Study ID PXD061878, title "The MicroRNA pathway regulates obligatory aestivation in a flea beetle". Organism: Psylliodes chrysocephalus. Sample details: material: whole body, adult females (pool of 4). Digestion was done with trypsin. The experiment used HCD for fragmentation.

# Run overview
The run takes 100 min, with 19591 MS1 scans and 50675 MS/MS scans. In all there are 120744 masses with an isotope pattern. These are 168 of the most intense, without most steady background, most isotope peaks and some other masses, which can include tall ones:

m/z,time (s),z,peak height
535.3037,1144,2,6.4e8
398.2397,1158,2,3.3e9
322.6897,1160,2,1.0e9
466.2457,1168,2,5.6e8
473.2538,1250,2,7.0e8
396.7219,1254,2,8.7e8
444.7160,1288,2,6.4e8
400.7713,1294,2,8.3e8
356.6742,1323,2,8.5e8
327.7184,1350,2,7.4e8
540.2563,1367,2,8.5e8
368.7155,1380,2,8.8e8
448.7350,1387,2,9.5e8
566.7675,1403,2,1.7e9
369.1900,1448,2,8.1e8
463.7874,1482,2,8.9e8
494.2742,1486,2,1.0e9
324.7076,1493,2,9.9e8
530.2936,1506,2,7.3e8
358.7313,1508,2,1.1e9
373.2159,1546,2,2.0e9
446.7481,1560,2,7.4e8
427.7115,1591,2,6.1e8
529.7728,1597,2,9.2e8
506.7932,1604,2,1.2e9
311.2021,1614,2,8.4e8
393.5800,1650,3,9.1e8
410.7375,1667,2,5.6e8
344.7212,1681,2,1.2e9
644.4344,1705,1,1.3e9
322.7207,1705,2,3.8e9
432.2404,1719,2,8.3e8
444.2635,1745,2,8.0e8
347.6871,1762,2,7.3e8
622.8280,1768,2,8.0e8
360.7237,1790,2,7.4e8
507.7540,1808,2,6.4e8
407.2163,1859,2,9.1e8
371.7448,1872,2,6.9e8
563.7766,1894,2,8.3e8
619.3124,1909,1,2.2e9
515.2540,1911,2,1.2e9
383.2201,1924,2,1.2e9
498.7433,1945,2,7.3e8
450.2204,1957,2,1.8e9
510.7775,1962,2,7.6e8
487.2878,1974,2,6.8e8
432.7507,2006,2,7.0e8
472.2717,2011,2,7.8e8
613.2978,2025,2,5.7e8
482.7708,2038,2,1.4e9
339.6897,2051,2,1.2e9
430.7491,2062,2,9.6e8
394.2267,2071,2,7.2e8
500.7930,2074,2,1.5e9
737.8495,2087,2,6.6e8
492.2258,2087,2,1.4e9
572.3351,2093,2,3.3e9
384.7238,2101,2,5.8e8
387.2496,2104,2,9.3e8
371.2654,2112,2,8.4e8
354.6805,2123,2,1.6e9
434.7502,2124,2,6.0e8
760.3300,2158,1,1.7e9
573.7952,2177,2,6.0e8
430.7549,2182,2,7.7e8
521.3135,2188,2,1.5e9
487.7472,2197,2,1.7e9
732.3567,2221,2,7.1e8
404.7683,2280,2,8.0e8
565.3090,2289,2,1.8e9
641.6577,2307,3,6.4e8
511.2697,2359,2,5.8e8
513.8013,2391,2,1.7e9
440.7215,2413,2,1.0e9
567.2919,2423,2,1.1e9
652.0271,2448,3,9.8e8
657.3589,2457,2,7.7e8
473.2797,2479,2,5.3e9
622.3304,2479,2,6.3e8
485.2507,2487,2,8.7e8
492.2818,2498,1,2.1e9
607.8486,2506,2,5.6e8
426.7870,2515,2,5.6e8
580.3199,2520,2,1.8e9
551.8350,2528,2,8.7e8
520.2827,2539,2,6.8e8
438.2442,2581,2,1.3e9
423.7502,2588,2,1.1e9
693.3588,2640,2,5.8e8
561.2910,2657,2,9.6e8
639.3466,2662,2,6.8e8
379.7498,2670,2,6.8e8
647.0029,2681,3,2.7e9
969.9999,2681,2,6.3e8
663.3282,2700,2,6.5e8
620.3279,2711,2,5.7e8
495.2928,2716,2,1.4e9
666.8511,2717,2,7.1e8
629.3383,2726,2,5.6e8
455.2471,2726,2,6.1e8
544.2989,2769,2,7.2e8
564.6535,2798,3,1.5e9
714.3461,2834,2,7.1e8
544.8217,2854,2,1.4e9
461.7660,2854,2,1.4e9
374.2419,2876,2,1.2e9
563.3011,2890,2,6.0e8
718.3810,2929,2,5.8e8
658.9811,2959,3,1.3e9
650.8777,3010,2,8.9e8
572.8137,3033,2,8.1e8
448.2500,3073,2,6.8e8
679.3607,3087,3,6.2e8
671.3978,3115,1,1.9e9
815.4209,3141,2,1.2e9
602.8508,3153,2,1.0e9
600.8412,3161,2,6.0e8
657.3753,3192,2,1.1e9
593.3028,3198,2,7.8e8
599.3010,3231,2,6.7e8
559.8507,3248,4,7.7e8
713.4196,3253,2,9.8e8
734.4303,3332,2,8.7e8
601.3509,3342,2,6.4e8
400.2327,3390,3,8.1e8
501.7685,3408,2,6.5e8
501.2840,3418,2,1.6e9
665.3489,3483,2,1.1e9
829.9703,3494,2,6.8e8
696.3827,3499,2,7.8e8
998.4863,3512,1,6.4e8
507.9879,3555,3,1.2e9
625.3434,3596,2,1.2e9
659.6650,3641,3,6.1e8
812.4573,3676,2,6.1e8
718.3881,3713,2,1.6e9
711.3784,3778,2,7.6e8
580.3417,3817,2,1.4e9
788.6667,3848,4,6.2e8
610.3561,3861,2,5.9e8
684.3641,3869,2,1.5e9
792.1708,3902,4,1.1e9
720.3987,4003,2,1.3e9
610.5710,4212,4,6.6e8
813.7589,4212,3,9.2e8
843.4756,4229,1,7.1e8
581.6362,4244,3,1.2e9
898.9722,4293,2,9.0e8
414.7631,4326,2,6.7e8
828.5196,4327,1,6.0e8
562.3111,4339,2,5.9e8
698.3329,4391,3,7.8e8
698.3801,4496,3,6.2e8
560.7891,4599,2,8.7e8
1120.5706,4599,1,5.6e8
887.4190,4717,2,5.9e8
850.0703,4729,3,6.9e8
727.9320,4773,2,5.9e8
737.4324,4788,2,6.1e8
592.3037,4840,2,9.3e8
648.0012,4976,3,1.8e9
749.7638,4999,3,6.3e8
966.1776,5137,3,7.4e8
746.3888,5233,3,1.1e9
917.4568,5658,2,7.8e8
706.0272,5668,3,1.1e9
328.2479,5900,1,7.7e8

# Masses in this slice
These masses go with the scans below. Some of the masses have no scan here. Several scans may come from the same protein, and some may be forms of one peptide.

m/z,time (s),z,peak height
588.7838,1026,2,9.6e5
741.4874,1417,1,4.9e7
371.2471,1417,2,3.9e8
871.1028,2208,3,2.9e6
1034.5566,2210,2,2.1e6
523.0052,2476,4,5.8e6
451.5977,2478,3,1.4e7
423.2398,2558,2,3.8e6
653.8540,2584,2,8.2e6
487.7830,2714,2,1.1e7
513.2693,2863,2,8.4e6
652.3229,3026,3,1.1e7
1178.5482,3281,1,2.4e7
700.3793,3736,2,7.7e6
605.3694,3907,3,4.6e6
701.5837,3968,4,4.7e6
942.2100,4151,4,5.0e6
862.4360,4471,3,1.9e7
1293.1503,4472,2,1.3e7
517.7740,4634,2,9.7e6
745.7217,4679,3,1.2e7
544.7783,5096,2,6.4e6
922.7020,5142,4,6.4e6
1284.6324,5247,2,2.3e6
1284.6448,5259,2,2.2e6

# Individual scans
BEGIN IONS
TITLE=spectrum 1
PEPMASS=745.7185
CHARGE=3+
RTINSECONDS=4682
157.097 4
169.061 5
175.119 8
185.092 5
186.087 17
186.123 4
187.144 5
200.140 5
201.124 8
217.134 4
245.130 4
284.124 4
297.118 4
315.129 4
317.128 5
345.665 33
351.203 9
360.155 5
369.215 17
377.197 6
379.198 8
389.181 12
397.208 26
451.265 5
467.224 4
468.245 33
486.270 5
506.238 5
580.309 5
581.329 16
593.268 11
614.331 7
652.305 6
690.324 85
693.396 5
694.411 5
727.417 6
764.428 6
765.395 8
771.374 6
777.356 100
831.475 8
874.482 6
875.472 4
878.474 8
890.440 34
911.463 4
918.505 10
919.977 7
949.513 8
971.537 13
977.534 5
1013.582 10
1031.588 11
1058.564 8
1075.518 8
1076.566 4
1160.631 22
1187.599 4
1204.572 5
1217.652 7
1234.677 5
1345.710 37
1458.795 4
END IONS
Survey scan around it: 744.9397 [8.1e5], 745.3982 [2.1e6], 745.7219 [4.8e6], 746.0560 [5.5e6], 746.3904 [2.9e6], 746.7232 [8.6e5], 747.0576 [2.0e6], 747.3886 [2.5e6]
Top candidate: unknown

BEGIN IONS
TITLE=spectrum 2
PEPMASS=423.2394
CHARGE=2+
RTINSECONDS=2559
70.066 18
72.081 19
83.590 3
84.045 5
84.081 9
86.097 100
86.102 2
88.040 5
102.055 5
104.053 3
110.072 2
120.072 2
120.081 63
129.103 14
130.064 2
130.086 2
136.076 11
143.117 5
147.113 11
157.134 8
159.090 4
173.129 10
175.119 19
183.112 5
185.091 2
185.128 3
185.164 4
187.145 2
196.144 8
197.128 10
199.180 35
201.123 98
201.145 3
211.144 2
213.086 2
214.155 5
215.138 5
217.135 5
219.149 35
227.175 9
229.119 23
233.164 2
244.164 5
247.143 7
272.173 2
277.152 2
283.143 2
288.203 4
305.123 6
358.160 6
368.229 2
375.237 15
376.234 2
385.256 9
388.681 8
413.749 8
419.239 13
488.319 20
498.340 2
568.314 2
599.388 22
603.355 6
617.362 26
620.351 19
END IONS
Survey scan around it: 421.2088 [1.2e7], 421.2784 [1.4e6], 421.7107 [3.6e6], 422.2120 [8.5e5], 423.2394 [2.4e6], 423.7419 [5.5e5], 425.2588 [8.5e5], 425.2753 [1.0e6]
Top candidate: DLEISLR
Confidence: 95%
Runners-up: none found
Ion assignments:
imm. L/I	86.097
a2	201.123
y5	617.362
b2	229.119
y4	488.319
y1	175.119
y3	375.237
b3	358.160
a1	88.040
imm. E-H2O	84.045
imm. E	102.055
y2	288.203

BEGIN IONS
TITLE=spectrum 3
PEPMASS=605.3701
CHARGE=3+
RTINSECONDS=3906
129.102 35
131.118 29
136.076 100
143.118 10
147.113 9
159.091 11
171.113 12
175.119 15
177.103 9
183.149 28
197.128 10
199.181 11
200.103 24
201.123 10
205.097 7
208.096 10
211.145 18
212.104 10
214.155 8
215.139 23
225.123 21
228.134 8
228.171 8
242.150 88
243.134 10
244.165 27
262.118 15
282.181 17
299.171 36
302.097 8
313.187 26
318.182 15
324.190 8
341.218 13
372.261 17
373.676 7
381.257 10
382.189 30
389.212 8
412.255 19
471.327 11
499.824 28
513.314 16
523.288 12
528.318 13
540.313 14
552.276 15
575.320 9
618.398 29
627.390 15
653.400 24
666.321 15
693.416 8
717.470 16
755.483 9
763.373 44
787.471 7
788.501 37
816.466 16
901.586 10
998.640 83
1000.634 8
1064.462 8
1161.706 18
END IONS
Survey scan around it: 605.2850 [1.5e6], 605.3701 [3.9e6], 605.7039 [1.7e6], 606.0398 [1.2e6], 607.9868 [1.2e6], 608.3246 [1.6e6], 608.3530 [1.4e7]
Top candidate: LQVAQLYPIAVFVKPK
Confidence: 99%
Runners-up: none found
Ion assignments:
imm. Y	136.076
b2	242.150
y9	998.640
y7	788.501
internal-QVA	299.171
y1-H2O	129.102
y5	618.398
internal-PI-CO	183.149
y9 2+	499.824
y2	244.165
internal-AQL	313.187
b6	653.400
internal-AQ	200.103
b2-NH3	225.123
b4	412.255
y10	1161.706
internal-PI	211.145
internal-PIA	282.181
y3	372.261
y6	717.470
b7	816.466
internal-PIAVFV	627.390
internal-AVF	318.182
b5	540.313
internal-PIAVF	528.318
b3	341.218
b5-NH3	523.288
internal-VA	171.113
y4	471.327
internal-VA-CO	143.118
y8	901.586
y1	147.113
internal-QV	228.134
internal-VK	228.171
y12-NH3 2+	693.416
a2	214.155
b3-NH3	324.190

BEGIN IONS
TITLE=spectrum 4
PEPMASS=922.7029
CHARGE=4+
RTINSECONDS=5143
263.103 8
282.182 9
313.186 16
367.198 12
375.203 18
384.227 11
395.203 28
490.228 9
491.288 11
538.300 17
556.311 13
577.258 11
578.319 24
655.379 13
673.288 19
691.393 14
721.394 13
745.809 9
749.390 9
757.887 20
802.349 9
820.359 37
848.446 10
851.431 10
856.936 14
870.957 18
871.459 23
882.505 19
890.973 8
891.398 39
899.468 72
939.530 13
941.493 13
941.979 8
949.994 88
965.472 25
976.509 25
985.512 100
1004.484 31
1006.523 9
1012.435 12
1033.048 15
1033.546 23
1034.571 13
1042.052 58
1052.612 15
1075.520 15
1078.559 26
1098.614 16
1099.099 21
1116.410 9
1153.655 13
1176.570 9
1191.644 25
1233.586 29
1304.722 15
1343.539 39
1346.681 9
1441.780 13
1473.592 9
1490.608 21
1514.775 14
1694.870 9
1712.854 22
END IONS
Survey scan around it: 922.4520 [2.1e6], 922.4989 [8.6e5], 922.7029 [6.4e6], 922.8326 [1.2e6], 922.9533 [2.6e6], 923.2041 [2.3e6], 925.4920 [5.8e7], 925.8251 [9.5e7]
Top candidate: not identified

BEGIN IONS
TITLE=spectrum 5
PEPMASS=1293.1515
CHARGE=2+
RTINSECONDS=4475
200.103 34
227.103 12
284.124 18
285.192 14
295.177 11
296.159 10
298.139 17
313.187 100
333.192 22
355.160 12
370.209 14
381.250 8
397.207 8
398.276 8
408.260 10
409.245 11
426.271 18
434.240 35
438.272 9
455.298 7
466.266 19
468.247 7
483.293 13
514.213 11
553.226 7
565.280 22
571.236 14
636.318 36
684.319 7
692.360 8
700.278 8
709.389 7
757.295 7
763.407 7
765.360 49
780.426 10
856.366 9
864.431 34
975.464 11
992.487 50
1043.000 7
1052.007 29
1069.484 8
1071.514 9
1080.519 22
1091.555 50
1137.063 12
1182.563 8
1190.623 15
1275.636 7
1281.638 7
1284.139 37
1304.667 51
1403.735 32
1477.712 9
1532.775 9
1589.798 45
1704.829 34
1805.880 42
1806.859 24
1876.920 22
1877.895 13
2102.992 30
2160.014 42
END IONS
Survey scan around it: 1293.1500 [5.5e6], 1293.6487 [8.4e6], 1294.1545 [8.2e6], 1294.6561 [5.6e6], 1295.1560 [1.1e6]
Top candidate: QALLGPEATDGEVNVVQVEAMTWK
Confidence: 99%
Runners-up: none found
Ion assignments:
b3	313.187
y11	1304.667
y8	992.487
y9	1091.555
y6	765.360
y14	1589.798
y16	1805.880
y20	2160.014
p-H2O 2+	1284.139
y5	636.318
y3	434.240
y7	864.431
y15	1704.829
b2	200.103
y12	1403.735
y19	2102.992
y19 2+	1052.007
y4	565.280
y20 2+	1080.519
y2	333.192
y17	1876.920
b5-NH3	466.266
b4	426.271
internal-GPE	284.124
internal-PEA	298.139
y10	1190.623
a3	285.192
internal-PEATDG	571.236
b5	483.293
internal-GPEA	355.160
internal-PE	227.103
y21 2+	1137.063
internal-PEATD	514.213
b3-H2O	295.177
b4-NH3	409.245
y8-NH3	975.464
b3-NH3	296.159
b4-H2O	408.260
b8	780.426
y20-H2O 2+	1071.514
b15-NH3	1477.712
y13	1532.775
b7-NH3	692.360
internal-LLGP	381.250
b12	1182.563
a4	398.276
internal-LGPE	397.207
y19-H2O 2+	1043.000
b7	709.389
a5	455.298
b13	1281.638

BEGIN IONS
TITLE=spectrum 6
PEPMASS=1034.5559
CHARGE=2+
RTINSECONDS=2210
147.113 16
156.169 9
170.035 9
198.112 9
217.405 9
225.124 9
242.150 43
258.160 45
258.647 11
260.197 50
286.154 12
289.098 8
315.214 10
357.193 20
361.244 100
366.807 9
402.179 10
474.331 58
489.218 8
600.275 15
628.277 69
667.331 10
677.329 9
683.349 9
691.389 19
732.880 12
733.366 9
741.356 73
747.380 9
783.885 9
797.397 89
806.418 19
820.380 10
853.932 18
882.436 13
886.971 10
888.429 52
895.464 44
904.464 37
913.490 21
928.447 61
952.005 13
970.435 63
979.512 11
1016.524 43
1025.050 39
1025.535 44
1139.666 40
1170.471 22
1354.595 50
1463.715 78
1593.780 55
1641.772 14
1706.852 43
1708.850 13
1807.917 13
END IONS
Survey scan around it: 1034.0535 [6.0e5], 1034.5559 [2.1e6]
Top candidate: LQC[+57.0215]QGAGGRPPASLAEITLK isolated at M+1
Confidence: 90%
Runners-up: none found
Ion assignments:
y3	361.244
b16 2+	797.397
b9	928.447
y4	474.331
b16	1593.780
y2	260.197
p-NH3 2+	1025.535
b18-H2O 2+	895.464
b2	242.150
b17	1706.852
y11	1139.666
p-H2O 2+	1025.050
b18 2+	904.464
y18 2+	913.490
b17 2+	853.932
y1	147.113
b19-H2O 2+	952.005
b18	1807.917
b15 2+	732.880
b3	402.179
b2-NH3	225.124
internal-QC[+57.0215]	289.098

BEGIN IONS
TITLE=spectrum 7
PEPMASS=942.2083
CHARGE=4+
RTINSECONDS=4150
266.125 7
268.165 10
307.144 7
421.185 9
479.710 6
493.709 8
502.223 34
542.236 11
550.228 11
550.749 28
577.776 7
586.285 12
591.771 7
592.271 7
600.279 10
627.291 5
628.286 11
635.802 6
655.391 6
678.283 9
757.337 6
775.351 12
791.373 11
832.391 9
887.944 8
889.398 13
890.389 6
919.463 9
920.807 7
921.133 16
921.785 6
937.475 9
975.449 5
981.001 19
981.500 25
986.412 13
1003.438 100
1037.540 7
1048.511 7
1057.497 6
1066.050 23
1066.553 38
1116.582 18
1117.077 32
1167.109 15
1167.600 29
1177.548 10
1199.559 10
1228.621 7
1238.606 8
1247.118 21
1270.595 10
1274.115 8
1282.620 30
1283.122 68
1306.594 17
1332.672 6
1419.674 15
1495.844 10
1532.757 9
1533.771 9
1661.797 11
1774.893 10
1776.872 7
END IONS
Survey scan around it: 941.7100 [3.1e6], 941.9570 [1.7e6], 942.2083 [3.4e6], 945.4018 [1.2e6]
Top candidate: AGHFNTFGGNPVAC[+57.0215]TTGLSVLEIIEEEKLQENC[+57.0215]K isolated at M+3
Confidence: 99%
Runners-up: none found
Ion assignments:
b10	1003.438
y22 2+ M+1	1283.122
y18 2+ M+1	1066.553
b10 2+	502.223
y19 2+ M+1	1117.077
y22 2+	1282.620
y20 2+ M+1	1167.600
b11 2+	550.749
y16 2+ M+1	981.500
y18 2+	1066.050
y21 2+	1247.118
y16 2+	981.001
y19 2+	1116.582
y10	1306.594
y24 3+ M+1	921.133
y20 2+	1167.109
y11	1419.674
b9	889.398
b10-NH3	986.412
b7	775.351
y6	791.373
b6	628.286
b11-NH3 2+	542.236
y13	1661.797
y4	550.228
internal-PVA	268.165
b12 2+	600.279
b12	1199.559
b13	1270.595
y9	1177.548
y14	1774.893
y3	421.185
y5	678.283
y12 M+1	1533.771
y7	919.463
y12	1532.757
y15 2+	937.475
y22-NH3 2+	1274.115
b10-NH3 2+	493.709
y14 2+	887.944
y21-NH3 2+	1238.606
b12-NH3 2+ M+1	592.271
y24 3+	920.807
y17 2+	1037.540
y8	1048.511
y2	307.144
b12-NH3 2+	591.771
b3	266.125
b7-H2O	757.337
b13 2+	635.802
b13-NH3 2+	627.291
a10	975.449

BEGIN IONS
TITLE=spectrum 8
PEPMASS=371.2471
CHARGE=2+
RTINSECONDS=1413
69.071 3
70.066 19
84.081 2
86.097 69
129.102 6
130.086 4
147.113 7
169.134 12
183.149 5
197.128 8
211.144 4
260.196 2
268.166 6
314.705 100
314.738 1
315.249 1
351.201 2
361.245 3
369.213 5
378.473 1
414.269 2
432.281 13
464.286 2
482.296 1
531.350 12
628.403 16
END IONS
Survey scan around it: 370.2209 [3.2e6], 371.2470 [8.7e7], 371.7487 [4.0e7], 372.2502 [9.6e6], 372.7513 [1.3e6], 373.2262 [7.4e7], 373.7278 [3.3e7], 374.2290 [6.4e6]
Top candidate: IPVATLK
Confidence: 95%
Runners-up: none found
Ion assignments:
y6 2+	314.705
imm. L/I	86.097
imm. P	70.066
y6	628.403
y4	432.281
internal-PV-CO	169.134
y5	531.350
internal-PV	197.128
y1	147.113
y1-H2O	129.102
internal-PVA	268.166
internal-PVAT	369.213
a2	183.149
y1-NH3	130.086
b2	211.144
y3	361.245
b5-H2O	464.286
imm. K-NH3	84.081
y2	260.196
y4-H2O	414.269
b5	482.296

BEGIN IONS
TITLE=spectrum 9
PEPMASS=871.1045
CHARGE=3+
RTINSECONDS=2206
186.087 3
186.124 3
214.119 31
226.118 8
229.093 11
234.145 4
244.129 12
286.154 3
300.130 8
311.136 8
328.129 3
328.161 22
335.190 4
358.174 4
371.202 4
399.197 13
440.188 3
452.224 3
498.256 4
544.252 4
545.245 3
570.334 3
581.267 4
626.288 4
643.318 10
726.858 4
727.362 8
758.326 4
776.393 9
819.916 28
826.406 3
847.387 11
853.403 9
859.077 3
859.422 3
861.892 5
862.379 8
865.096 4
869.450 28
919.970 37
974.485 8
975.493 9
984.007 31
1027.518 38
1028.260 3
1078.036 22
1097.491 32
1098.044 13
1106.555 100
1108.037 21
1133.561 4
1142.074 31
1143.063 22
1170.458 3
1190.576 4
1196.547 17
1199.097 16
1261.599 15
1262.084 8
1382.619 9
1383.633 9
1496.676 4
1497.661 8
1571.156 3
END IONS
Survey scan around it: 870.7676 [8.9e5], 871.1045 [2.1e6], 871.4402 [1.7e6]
Top candidate: VNNAGTSQTVSVVVQYRPEEYNR isolated at M+1
Confidence: 99%
Runners-up: none found
Ion assignments:
y19 2+	1106.555
y17 2+	1027.518
y15 2+	919.970
b2	214.119
y20 2+	1142.074
y16 2+	984.007
y14 2+	869.450
y13 2+	819.916
b3	328.161
y18 2+	1078.036
y21 2+	1199.097
y19-NH3 2+	1098.044
b4	399.197
internal-NN	229.093
y12 2+	776.393
y16-NH3 2+	975.493
internal-NNA	300.130
y11 2+ M+1	727.362
b3-NH3	311.136
y21-NH3 2+	1190.576
a4	371.202
p-NH3 3+	865.096
b7-H2O	626.288
y11 2+	726.858
y4	581.267
y20-NH3 2+	1133.561
internal-NA	186.087
a2	186.124
y3	452.224

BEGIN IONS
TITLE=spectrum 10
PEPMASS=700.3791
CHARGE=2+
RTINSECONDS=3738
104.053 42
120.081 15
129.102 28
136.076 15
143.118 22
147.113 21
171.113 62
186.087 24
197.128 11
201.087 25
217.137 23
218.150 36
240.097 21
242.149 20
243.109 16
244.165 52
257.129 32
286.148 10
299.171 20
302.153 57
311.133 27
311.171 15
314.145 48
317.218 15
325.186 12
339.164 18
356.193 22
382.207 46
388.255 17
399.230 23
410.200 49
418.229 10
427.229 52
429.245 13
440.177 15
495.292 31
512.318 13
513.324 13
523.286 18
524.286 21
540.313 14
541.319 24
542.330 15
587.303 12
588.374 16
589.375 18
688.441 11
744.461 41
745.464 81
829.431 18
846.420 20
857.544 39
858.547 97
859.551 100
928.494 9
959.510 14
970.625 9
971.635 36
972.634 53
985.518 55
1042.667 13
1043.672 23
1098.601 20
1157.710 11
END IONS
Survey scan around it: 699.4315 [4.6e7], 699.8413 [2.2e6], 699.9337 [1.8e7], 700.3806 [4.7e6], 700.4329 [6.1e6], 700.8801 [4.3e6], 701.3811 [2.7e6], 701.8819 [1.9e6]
Top candidate: GLMIGVELVEDPK
Confidence: 99%
Runners-up: none found
Ion assignments:
b2	171.113
b3	302.153
y9	985.518
y2	244.165
imm. M	104.053
y1-H2O	129.102
a2	143.118
y1	147.113
y10	1098.601
y7	829.431
y5	587.303
y8	928.494
Likely also present: LGANAILGVSLAVAK, charge 2, m/z 698.93; its peaks: y2 218.150, b3 242.149, y3 317.218, b4 356.193, y4 388.255, b5 427.229, b6 540.313, y6 588.374, y8 744.461, y9 857.544, y10 970.625

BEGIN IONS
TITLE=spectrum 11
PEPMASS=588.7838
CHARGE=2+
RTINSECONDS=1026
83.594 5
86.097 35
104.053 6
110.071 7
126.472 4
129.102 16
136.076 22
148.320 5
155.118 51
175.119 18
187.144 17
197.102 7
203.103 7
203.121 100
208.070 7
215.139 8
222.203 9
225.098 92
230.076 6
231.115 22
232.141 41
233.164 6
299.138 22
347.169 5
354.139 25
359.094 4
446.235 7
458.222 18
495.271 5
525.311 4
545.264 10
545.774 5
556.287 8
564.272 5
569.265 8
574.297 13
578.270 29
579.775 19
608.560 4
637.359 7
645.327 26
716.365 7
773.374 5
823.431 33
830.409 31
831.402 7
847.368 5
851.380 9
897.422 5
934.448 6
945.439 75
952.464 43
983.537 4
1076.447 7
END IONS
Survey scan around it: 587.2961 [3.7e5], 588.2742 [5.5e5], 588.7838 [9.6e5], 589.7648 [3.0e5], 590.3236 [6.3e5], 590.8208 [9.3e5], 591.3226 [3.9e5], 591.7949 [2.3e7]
Top candidate: VMDGGAAQVDGR isolated at M+1
Confidence: 90%
Runners-up: none found
Ion assignments:
a2	203.121
y10	945.439
y2	232.141
y9	830.409
y6	645.327
b2	231.115
p-NH3 2+	579.775
y1	175.119
y5	574.297
y5-H2O	556.287
y7	716.365
y4	446.235
imm. M	104.053
internal-DGG	230.076
y3	347.169

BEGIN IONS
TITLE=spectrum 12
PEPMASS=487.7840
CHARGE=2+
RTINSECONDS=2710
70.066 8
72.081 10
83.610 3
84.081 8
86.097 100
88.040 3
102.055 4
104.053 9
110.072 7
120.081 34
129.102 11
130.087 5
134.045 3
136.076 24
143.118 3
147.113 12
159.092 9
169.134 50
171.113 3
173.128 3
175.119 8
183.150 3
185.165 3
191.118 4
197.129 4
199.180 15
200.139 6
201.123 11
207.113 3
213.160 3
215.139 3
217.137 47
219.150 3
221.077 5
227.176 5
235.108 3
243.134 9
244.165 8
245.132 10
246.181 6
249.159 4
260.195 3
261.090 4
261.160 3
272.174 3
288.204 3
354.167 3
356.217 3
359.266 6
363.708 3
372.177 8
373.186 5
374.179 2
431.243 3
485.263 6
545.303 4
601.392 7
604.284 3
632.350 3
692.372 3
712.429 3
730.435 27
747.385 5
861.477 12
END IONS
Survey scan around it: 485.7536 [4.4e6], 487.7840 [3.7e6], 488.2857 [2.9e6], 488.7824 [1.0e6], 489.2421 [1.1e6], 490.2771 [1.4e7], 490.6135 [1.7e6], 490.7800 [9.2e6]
Top candidate: LMEIELVK
Confidence: 99%
Runners-up: none found
Ion assignments:
imm. L/I	86.097
a2	217.137
y6	730.435
y1	147.113
y7	861.477
y1-H2O	129.102
imm. V	72.081
b2	245.132
imm. M	104.053
internal-EI	243.134
internal-EIE	372.177
imm. K-NH3	84.081
y5	601.392
y2	246.181
internal-EIEL	485.263
y3	359.266
y1-NH3	130.087
internal-ME	261.090
imm. E	102.055
internal-LV-CO	185.165
y6-H2O	712.429
y7 2+	431.243
internal-EI-CO	215.139
internal-LV	213.160
internal-EIE-H2O	354.167
internal-IEL	356.217

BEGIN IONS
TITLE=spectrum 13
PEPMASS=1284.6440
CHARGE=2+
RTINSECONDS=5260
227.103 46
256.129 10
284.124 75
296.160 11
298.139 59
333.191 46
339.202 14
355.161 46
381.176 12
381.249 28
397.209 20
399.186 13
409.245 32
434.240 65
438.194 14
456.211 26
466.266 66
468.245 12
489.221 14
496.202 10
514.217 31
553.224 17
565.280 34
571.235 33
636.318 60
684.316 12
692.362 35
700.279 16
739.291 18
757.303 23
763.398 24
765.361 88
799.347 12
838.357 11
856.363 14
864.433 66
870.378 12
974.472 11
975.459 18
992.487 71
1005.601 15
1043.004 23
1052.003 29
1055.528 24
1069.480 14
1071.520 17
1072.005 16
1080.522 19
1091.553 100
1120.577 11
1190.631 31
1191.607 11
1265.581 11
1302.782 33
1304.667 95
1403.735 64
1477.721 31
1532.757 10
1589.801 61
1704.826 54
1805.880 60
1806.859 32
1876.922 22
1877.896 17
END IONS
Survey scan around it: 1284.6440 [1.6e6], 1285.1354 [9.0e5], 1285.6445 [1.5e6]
Compared with scan 5, this peptide measures about 17.01 Da lighter. Shared peaks include scan 5's y10, y11, y12, y14, y16, y17, y19 2+ and y20 2+. Moved by the same mass: that scan's b4 to 409.245, b7 to 692.362, b8 to 763.398.
Top candidate: [-17.0265]-QALLGPEATDGEVNVVQVEAMTWK
Confidence: 90%
Runners-up: none found
Ion assignments:
y9	1091.553
y11	1304.667
y6	765.361
internal-GPE	284.124
y8	992.487
b5	466.266
y3	434.240
y12	1403.735
y14	1589.801
y16	1805.880
y5	636.318
internal-PEA	298.139
b17	1704.826
internal-GPEA	355.161
internal-PE	227.103
y2	333.191
b7	692.362
y4	565.280
internal-PEATDG	571.235
b4	409.245
internal-PEATD	514.217
b15	1477.721
y10	1190.631
y19 2+	1052.003
a4	381.249
b8	763.398
y19-H2O 2+	1043.004
y17	1876.922
internal-LGPE	397.209
y20 2+	1080.522
y8-NH3	975.459
y20-H2O 2+	1071.520
y20-NH3 2+	1072.005
internal-PEAT	399.186
b3	296.160
y8-H2O	974.472

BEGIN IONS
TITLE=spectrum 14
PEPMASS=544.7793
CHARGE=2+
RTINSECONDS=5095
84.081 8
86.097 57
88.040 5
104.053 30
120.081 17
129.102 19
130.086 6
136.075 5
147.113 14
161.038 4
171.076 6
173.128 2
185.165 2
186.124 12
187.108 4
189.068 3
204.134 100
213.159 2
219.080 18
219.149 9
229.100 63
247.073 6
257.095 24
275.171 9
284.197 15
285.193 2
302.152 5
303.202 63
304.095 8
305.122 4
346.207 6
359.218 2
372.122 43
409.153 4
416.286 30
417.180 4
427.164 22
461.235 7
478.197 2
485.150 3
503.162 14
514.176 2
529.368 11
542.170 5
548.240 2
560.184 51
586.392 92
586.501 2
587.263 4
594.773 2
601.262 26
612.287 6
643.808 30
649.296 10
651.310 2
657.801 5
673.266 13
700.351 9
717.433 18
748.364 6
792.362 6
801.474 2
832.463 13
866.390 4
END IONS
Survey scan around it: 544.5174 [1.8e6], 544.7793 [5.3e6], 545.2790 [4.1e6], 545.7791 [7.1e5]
Top candidate: C[+39.9949]LDMGLIVGK
Confidence: 75%
Runners-up: none found
Ion assignments:
y2	204.134
y6	586.392
a2	229.100
y3	303.202
imm. L/I	86.097
b5	560.184
b3	372.122
imm. M	104.053
y4	416.286
b2	257.095
y1-H2O	129.102
y7	717.433
internal-DM-CO	219.080
internal-GLI	284.197
y1	147.113
b4	503.162
y8	832.463
b6	673.266
y2-H2O	186.124
y5	529.368
internal-DMG	304.095
imm. K-NH3	84.081
internal-DM	247.073
y1-NH3	130.086
b5-H2O	542.170
internal-MGL	302.152
imm. D	88.040
internal-LDMG	417.180
y2-NH3	187.108
internal-MG	189.068
b4-H2O	485.150
internal-IV-CO	185.165
internal-IV	213.159
y7 2+	359.218
y3-H2O	285.193

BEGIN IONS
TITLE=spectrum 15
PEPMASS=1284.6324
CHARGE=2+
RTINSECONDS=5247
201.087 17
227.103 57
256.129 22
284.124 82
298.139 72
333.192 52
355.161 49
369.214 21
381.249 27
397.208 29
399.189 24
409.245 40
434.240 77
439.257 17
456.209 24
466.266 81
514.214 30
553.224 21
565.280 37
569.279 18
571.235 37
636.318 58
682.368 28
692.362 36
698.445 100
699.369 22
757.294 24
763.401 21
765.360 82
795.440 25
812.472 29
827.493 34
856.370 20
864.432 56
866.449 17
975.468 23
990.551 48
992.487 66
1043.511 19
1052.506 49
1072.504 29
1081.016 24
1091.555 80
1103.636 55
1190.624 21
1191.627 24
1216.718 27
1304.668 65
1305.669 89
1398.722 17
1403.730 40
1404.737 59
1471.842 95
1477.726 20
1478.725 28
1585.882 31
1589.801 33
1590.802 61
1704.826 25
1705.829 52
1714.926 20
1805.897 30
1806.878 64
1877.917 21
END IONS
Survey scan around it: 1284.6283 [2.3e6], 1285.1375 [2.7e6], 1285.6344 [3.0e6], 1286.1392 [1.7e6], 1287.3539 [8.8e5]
The same precursor as scan 13 and at about the same time. Shared peaks include that scan's y5, y6, y8, y9, y10, y11, y12 and y14.
Top candidate: [-17.0265]-QALLGPEATDGEVNVVQVEAMTWK
Confidence: 99%
Runners-up: none found
Ion assignments:
y11 M+1	1305.669
y6	765.360
internal-GPE	284.124
b5	466.266
y9	1091.555
y3	434.240
internal-PEA	298.139
y8	992.487
y11	1304.668
y14 M+1	1590.802
y12 M+1	1404.737
y5	636.318
y2	333.192
internal-GPEA	355.161
y12	1403.730
b4	409.245
y4	565.280
internal-PEATDG	571.235
b7	692.362
y14	1589.801
internal-PEATD	514.214
internal-LGPE	397.208
b15 M+1	1478.725
a4	381.249
internal-PEAT	399.189
y10 M+1	1191.627
y8-NH3	975.468
b8	763.401
y10	1190.624
b15	1477.726

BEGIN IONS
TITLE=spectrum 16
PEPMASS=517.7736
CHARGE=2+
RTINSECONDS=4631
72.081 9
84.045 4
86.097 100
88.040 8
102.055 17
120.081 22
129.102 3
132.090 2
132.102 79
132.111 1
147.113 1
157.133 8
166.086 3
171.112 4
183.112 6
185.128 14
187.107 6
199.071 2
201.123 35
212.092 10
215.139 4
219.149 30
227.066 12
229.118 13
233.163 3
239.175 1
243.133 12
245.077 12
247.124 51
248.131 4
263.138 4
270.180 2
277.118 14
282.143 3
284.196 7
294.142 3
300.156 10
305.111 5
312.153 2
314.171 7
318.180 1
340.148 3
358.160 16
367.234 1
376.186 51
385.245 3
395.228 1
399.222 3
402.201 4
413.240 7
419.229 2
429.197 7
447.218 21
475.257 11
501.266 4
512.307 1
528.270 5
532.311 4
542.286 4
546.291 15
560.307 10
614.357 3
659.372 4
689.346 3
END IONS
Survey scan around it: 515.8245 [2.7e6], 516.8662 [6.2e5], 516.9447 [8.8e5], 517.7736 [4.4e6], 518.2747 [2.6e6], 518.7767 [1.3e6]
Top candidate: VFEVALEDI
Confidence: 98%
Runners-up: none found
Ion assignments:
imm. L/I	86.097
y1	132.102
b3	376.186
y2	247.124
a2	219.149
imm. F	120.081
imm. E	102.055
y3-H2O	358.160
b5	546.291
internal-AL	185.128
internal-FE	277.118
y2-H2O	229.118
internal-LE	243.133
internal-ED	245.077
internal-ED-H2O	227.066
b4	475.257
internal-EVA	300.156
imm. V	72.081
internal-AL-CO	157.133
imm. D	88.040
internal-EVAL	413.240
internal-VAL	284.196
internal-ALE	314.171
internal-ALED	429.197
b6	659.372
imm. E-H2O	84.045
internal-LE-CO	215.139
internal-VA	171.112
y5-H2O	542.286
internal-EVA-H2O	282.143

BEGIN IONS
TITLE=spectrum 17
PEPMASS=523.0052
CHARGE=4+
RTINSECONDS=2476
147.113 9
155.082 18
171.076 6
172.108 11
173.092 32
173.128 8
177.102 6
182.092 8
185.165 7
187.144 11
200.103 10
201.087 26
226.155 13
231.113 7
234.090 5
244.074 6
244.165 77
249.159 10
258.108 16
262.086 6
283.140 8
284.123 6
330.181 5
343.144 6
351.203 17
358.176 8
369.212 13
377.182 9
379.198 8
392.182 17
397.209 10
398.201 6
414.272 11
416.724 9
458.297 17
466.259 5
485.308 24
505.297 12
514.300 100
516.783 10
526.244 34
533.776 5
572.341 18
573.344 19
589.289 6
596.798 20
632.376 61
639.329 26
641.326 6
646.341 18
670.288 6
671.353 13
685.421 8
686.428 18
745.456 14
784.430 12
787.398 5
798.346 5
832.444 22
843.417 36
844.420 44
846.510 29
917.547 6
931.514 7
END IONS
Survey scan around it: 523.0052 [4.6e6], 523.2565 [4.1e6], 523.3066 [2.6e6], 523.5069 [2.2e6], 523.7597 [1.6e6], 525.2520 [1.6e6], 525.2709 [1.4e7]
Top candidate: YLDMFAGVC[+57.0215]TVSVGHAHPK
Confidence: 99%
Runners-up: none found
Ion assignments:
y2	244.165
y8	832.444
y11 2+	596.798
y6	646.341
b3	392.182
y2-H2O	226.155
a2	249.159
y10 2+	516.783
y1	147.113
y8 2+	416.724
y9	931.514
y11 3+	398.201
b5	670.288
b7	798.346
y9 2+	466.259
Likely also present: QATIFAGLPK, charge 2, m/z 523.31; its peaks: b2 200.103, y4 414.272, y5 485.308, y6 632.376, y7 745.456, y8 846.510, y9 917.547

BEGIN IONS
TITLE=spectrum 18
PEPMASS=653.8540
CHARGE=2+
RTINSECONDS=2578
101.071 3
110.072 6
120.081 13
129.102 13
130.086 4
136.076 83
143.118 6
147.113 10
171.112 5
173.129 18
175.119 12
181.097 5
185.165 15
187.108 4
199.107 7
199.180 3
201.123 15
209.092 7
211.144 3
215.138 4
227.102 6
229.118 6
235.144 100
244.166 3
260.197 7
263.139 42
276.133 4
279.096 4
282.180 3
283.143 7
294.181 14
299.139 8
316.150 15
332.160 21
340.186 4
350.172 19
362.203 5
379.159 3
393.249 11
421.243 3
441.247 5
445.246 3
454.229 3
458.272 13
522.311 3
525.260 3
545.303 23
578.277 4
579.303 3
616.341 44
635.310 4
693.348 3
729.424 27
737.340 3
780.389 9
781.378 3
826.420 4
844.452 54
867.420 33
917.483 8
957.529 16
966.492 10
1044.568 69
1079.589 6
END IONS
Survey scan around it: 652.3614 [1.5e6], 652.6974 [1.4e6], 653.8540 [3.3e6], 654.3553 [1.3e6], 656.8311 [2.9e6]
Top candidate: YVSIDIASPSVR
Confidence: 99%
Runners-up: none found
Ion assignments:
a2	235.144
imm. Y	136.076
y10	1044.568
y8	844.452
y6	616.341
b2	263.139
y7	729.424
y5	545.303
b3-H2O	332.160
b3	350.172
internal-SI-CO	173.129
y9	957.529
internal-SI	201.123
internal-SID	316.150
y4	458.272
y1	175.119
internal-ID	229.118
y4-NH3	441.247
internal-VS	187.108
b5	578.277
b4-H2O	445.246

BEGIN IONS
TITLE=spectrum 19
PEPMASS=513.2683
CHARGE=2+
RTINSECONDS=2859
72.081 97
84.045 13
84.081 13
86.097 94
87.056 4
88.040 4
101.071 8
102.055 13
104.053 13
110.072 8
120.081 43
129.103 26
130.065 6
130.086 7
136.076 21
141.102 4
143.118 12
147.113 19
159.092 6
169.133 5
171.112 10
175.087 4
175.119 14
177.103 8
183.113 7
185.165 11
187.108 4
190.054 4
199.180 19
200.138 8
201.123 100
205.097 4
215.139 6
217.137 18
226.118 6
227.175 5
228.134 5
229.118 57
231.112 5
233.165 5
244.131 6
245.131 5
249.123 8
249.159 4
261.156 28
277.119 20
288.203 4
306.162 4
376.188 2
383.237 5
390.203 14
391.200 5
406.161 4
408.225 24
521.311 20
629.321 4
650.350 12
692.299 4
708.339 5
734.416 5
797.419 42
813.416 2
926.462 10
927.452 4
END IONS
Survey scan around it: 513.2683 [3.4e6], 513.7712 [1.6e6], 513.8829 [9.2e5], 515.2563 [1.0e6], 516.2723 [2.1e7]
Top candidate: VEFEIFNK
Confidence: 99%
Runners-up: none found
Ion assignments:
a2	201.123
imm. V	72.081
imm. L/I	86.097
b2	229.118
imm. F	120.081
y6	797.419
y2	261.156
y1-H2O	129.103
y3	408.225
y4	521.311
internal-EF	277.119
y1	147.113
internal-FEI	390.203
imm. E	102.055
imm. E-H2O	84.045
imm. K-NH3	84.081
y5	650.350
y7	926.462
internal-EF-CO	249.123
y1-NH3	130.086
y2-NH3	244.131
y3-NH3	391.200
imm. N	87.056
internal-EFE	406.161
b3	376.188

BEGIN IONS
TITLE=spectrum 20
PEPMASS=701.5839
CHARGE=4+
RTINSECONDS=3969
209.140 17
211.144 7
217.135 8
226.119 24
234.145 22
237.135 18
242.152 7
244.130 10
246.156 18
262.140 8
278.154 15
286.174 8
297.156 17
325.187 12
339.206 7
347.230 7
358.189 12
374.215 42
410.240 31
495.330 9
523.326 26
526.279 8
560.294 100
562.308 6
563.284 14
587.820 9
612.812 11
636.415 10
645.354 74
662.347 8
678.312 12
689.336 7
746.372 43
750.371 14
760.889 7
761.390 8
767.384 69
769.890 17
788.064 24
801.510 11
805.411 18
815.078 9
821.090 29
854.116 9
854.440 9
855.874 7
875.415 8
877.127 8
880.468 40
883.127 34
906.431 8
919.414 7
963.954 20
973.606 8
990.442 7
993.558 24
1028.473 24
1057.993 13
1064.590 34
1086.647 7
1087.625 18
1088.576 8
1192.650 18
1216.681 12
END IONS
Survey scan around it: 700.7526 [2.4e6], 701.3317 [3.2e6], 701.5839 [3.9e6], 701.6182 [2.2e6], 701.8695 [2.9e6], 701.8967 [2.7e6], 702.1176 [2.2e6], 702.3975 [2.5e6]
Top candidate: GLAFHYGDILHVTNASDDEWWQAR isolated at M+2
Confidence: 99%
Runners-up: none found
Ion assignments:
y4	560.294
y3	374.215
b19 2+	1028.473
b18 2+	963.954
b15 2+	805.411
y2	246.156
b14 2+	769.890
b11 2+	612.812
b5	526.279
b14-H2O 2+ M+1	761.390
b12 2+	662.347
b17 2+	906.431
y6	875.415
b6	689.336
b3	242.152
y7	990.442
b14-H2O 2+	760.889

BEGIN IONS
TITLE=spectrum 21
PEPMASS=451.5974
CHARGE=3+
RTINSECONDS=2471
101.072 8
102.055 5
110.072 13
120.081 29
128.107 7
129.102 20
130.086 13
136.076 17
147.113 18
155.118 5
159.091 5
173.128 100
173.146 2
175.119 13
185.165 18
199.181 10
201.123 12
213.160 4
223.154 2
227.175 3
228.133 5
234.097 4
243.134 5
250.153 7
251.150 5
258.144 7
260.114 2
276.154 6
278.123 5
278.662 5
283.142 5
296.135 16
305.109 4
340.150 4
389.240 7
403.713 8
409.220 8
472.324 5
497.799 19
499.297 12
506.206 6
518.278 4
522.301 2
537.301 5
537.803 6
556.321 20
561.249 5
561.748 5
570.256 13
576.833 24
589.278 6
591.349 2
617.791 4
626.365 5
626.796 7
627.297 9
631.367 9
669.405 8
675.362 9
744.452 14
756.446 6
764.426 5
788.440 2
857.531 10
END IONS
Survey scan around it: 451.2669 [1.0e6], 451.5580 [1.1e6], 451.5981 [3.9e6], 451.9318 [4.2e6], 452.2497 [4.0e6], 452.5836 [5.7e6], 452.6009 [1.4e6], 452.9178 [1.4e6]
Top candidate: TVGTHLLLELEK
Confidence: 99%
Runners-up: none found
Ion assignments:
a2	173.128
y10 2+	576.833
y1-H2O	129.102
y8 2+	497.799
y1	147.113
internal-GTH	296.135
y6	744.452
imm. H	110.072
y1-NH3	130.086
b2	201.123
y7	857.531
internal-LL-CO	199.181
y5	631.367
internal-GTHL	409.220
b3	258.144
y3	389.240
y2	276.154
imm. E	102.055
internal-GTH-H2O	278.123
internal-LE	243.134
y11 2+	626.365
internal-HL	251.150
y4	518.278
internal-LL	227.175
internal-HL-CO	223.154

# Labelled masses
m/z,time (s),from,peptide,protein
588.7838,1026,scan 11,VMDGGAAQVDGR isolated at M+1,Disks large 1 tumor suppressor protein (A0A9P0CX04)
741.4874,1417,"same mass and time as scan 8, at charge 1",IPVATLK,Nucleoplasmin core domain-containing protein (A0A9P0G814)
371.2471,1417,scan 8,IPVATLK,Nucleoplasmin core domain-containing protein (A0A9P0G814)
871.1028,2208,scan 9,VNNAGTSQTVSVVVQYRPEEYNR isolated at M+1,Disks large 1 tumor suppressor protein (A0A9P0CX04)
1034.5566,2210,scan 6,LQC[+57.0215]QGAGGRPPASLAEITLK isolated at M+1,Thaumatin-like protein (A0A9P0CM51)
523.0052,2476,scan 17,YLDMFAGVC[+57.0215]TVSVGHAHPK,"Alanine--glyoxylate aminotransferase 2, mitochondrial (A0A9P0CSQ7)"
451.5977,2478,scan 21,TVGTHLLLELEK,"Alanine--glyoxylate aminotransferase 2, mitochondrial (A0A9P0CSQ7)"
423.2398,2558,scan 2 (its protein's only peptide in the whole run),DLEISLR,Formin-like protein (A0A9P0DB93) (rests on one peptide)
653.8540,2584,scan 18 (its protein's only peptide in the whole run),YVSIDIASPSVR,AB hydrolase-1 domain-containing protein (A0A9P0GCE5) (rests on one peptide)
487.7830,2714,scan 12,LMEIELVK,Disks large 1 tumor suppressor protein (A0A9P0CX04)
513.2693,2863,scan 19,VEFEIFNK,Thaumatin-like protein (A0A9P0CM51)
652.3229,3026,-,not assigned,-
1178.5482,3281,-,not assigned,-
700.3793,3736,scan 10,GLMIGVELVEDPK,"Alanine--glyoxylate aminotransferase 2, mitochondrial (A0A9P0CSQ7)"
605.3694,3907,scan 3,LQVAQLYPIAVFVKPK,Disks large 1 tumor suppressor protein (A0A9P0CX04)
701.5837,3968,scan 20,GLAFHYGDILHVTNASDDEWWQAR isolated at M+2,Disks large 1 tumor suppressor protein (A0A9P0CX04)
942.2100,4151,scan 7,AGHFNTFGGNPVAC[+57.0215]TTGLSVLEIIEEEKLQENC[+57.0215]K isolated at M+3,"Alanine--glyoxylate aminotransferase 2, mitochondrial (A0A9P0CSQ7)"
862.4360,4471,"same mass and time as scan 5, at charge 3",QALLGPEATDGEVNVVQVEAMTWK,Nucleoplasmin core domain-containing protein (A0A9P0G814)
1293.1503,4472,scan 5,QALLGPEATDGEVNVVQVEAMTWK,Nucleoplasmin core domain-containing protein (A0A9P0G814)
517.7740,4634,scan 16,VFEVALEDI,"Alanine--glyoxylate aminotransferase 2, mitochondrial (A0A9P0CSQ7)"
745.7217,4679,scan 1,not assigned,-
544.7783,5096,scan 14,C[+39.9949]LDMGLIVGK (uncertain),"Alanine--glyoxylate aminotransferase 2, mitochondrial (A0A9P0CSQ7), if the peptide is right"
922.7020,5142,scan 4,not assigned,-
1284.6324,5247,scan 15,[-17.0265]-QALLGPEATDGEVNVVQVEAMTWK,Nucleoplasmin core domain-containing protein (A0A9P0G814)
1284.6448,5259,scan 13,[-17.0265]-QALLGPEATDGEVNVVQVEAMTWK,Nucleoplasmin core domain-containing protein (A0A9P0G814)

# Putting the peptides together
- Scans 3, 9, 11, 12 and 20: 5 peptides of Disks large 1 tumor suppressor protein (PSYICH_LOCUS9972, A0A9P0CX04). These scans cover residues 105-112, 141-152, 326-348, 398-421 and 689-704 of its 775 residues.
- Scans 5, 8, 13 and 15: 2 peptides of Nucleoplasmin core domain-containing protein (PSYICH_LOCUS2495, A0A9P0G814). These scans cover residues 93-116 and 121-127 of its 241 residues.
- Scans 6 and 19: 2 peptides of Thaumatin-like protein (PSYICH_LOCUS2638, A0A9P0CM51). These scans cover residues 17-24 and 89-108 of its 447 residues.
- Scans 7, 10, 16, 17 and 21: 5 peptides of Alanine--glyoxylate aminotransferase 2, mitochondrial (PSYICH_LOCUS6162, A0A9P0CSQ7). These scans cover residues 73-91, 343-388, 403-415 and 468-476 of its 476 residues. Scan 14 may belong here too.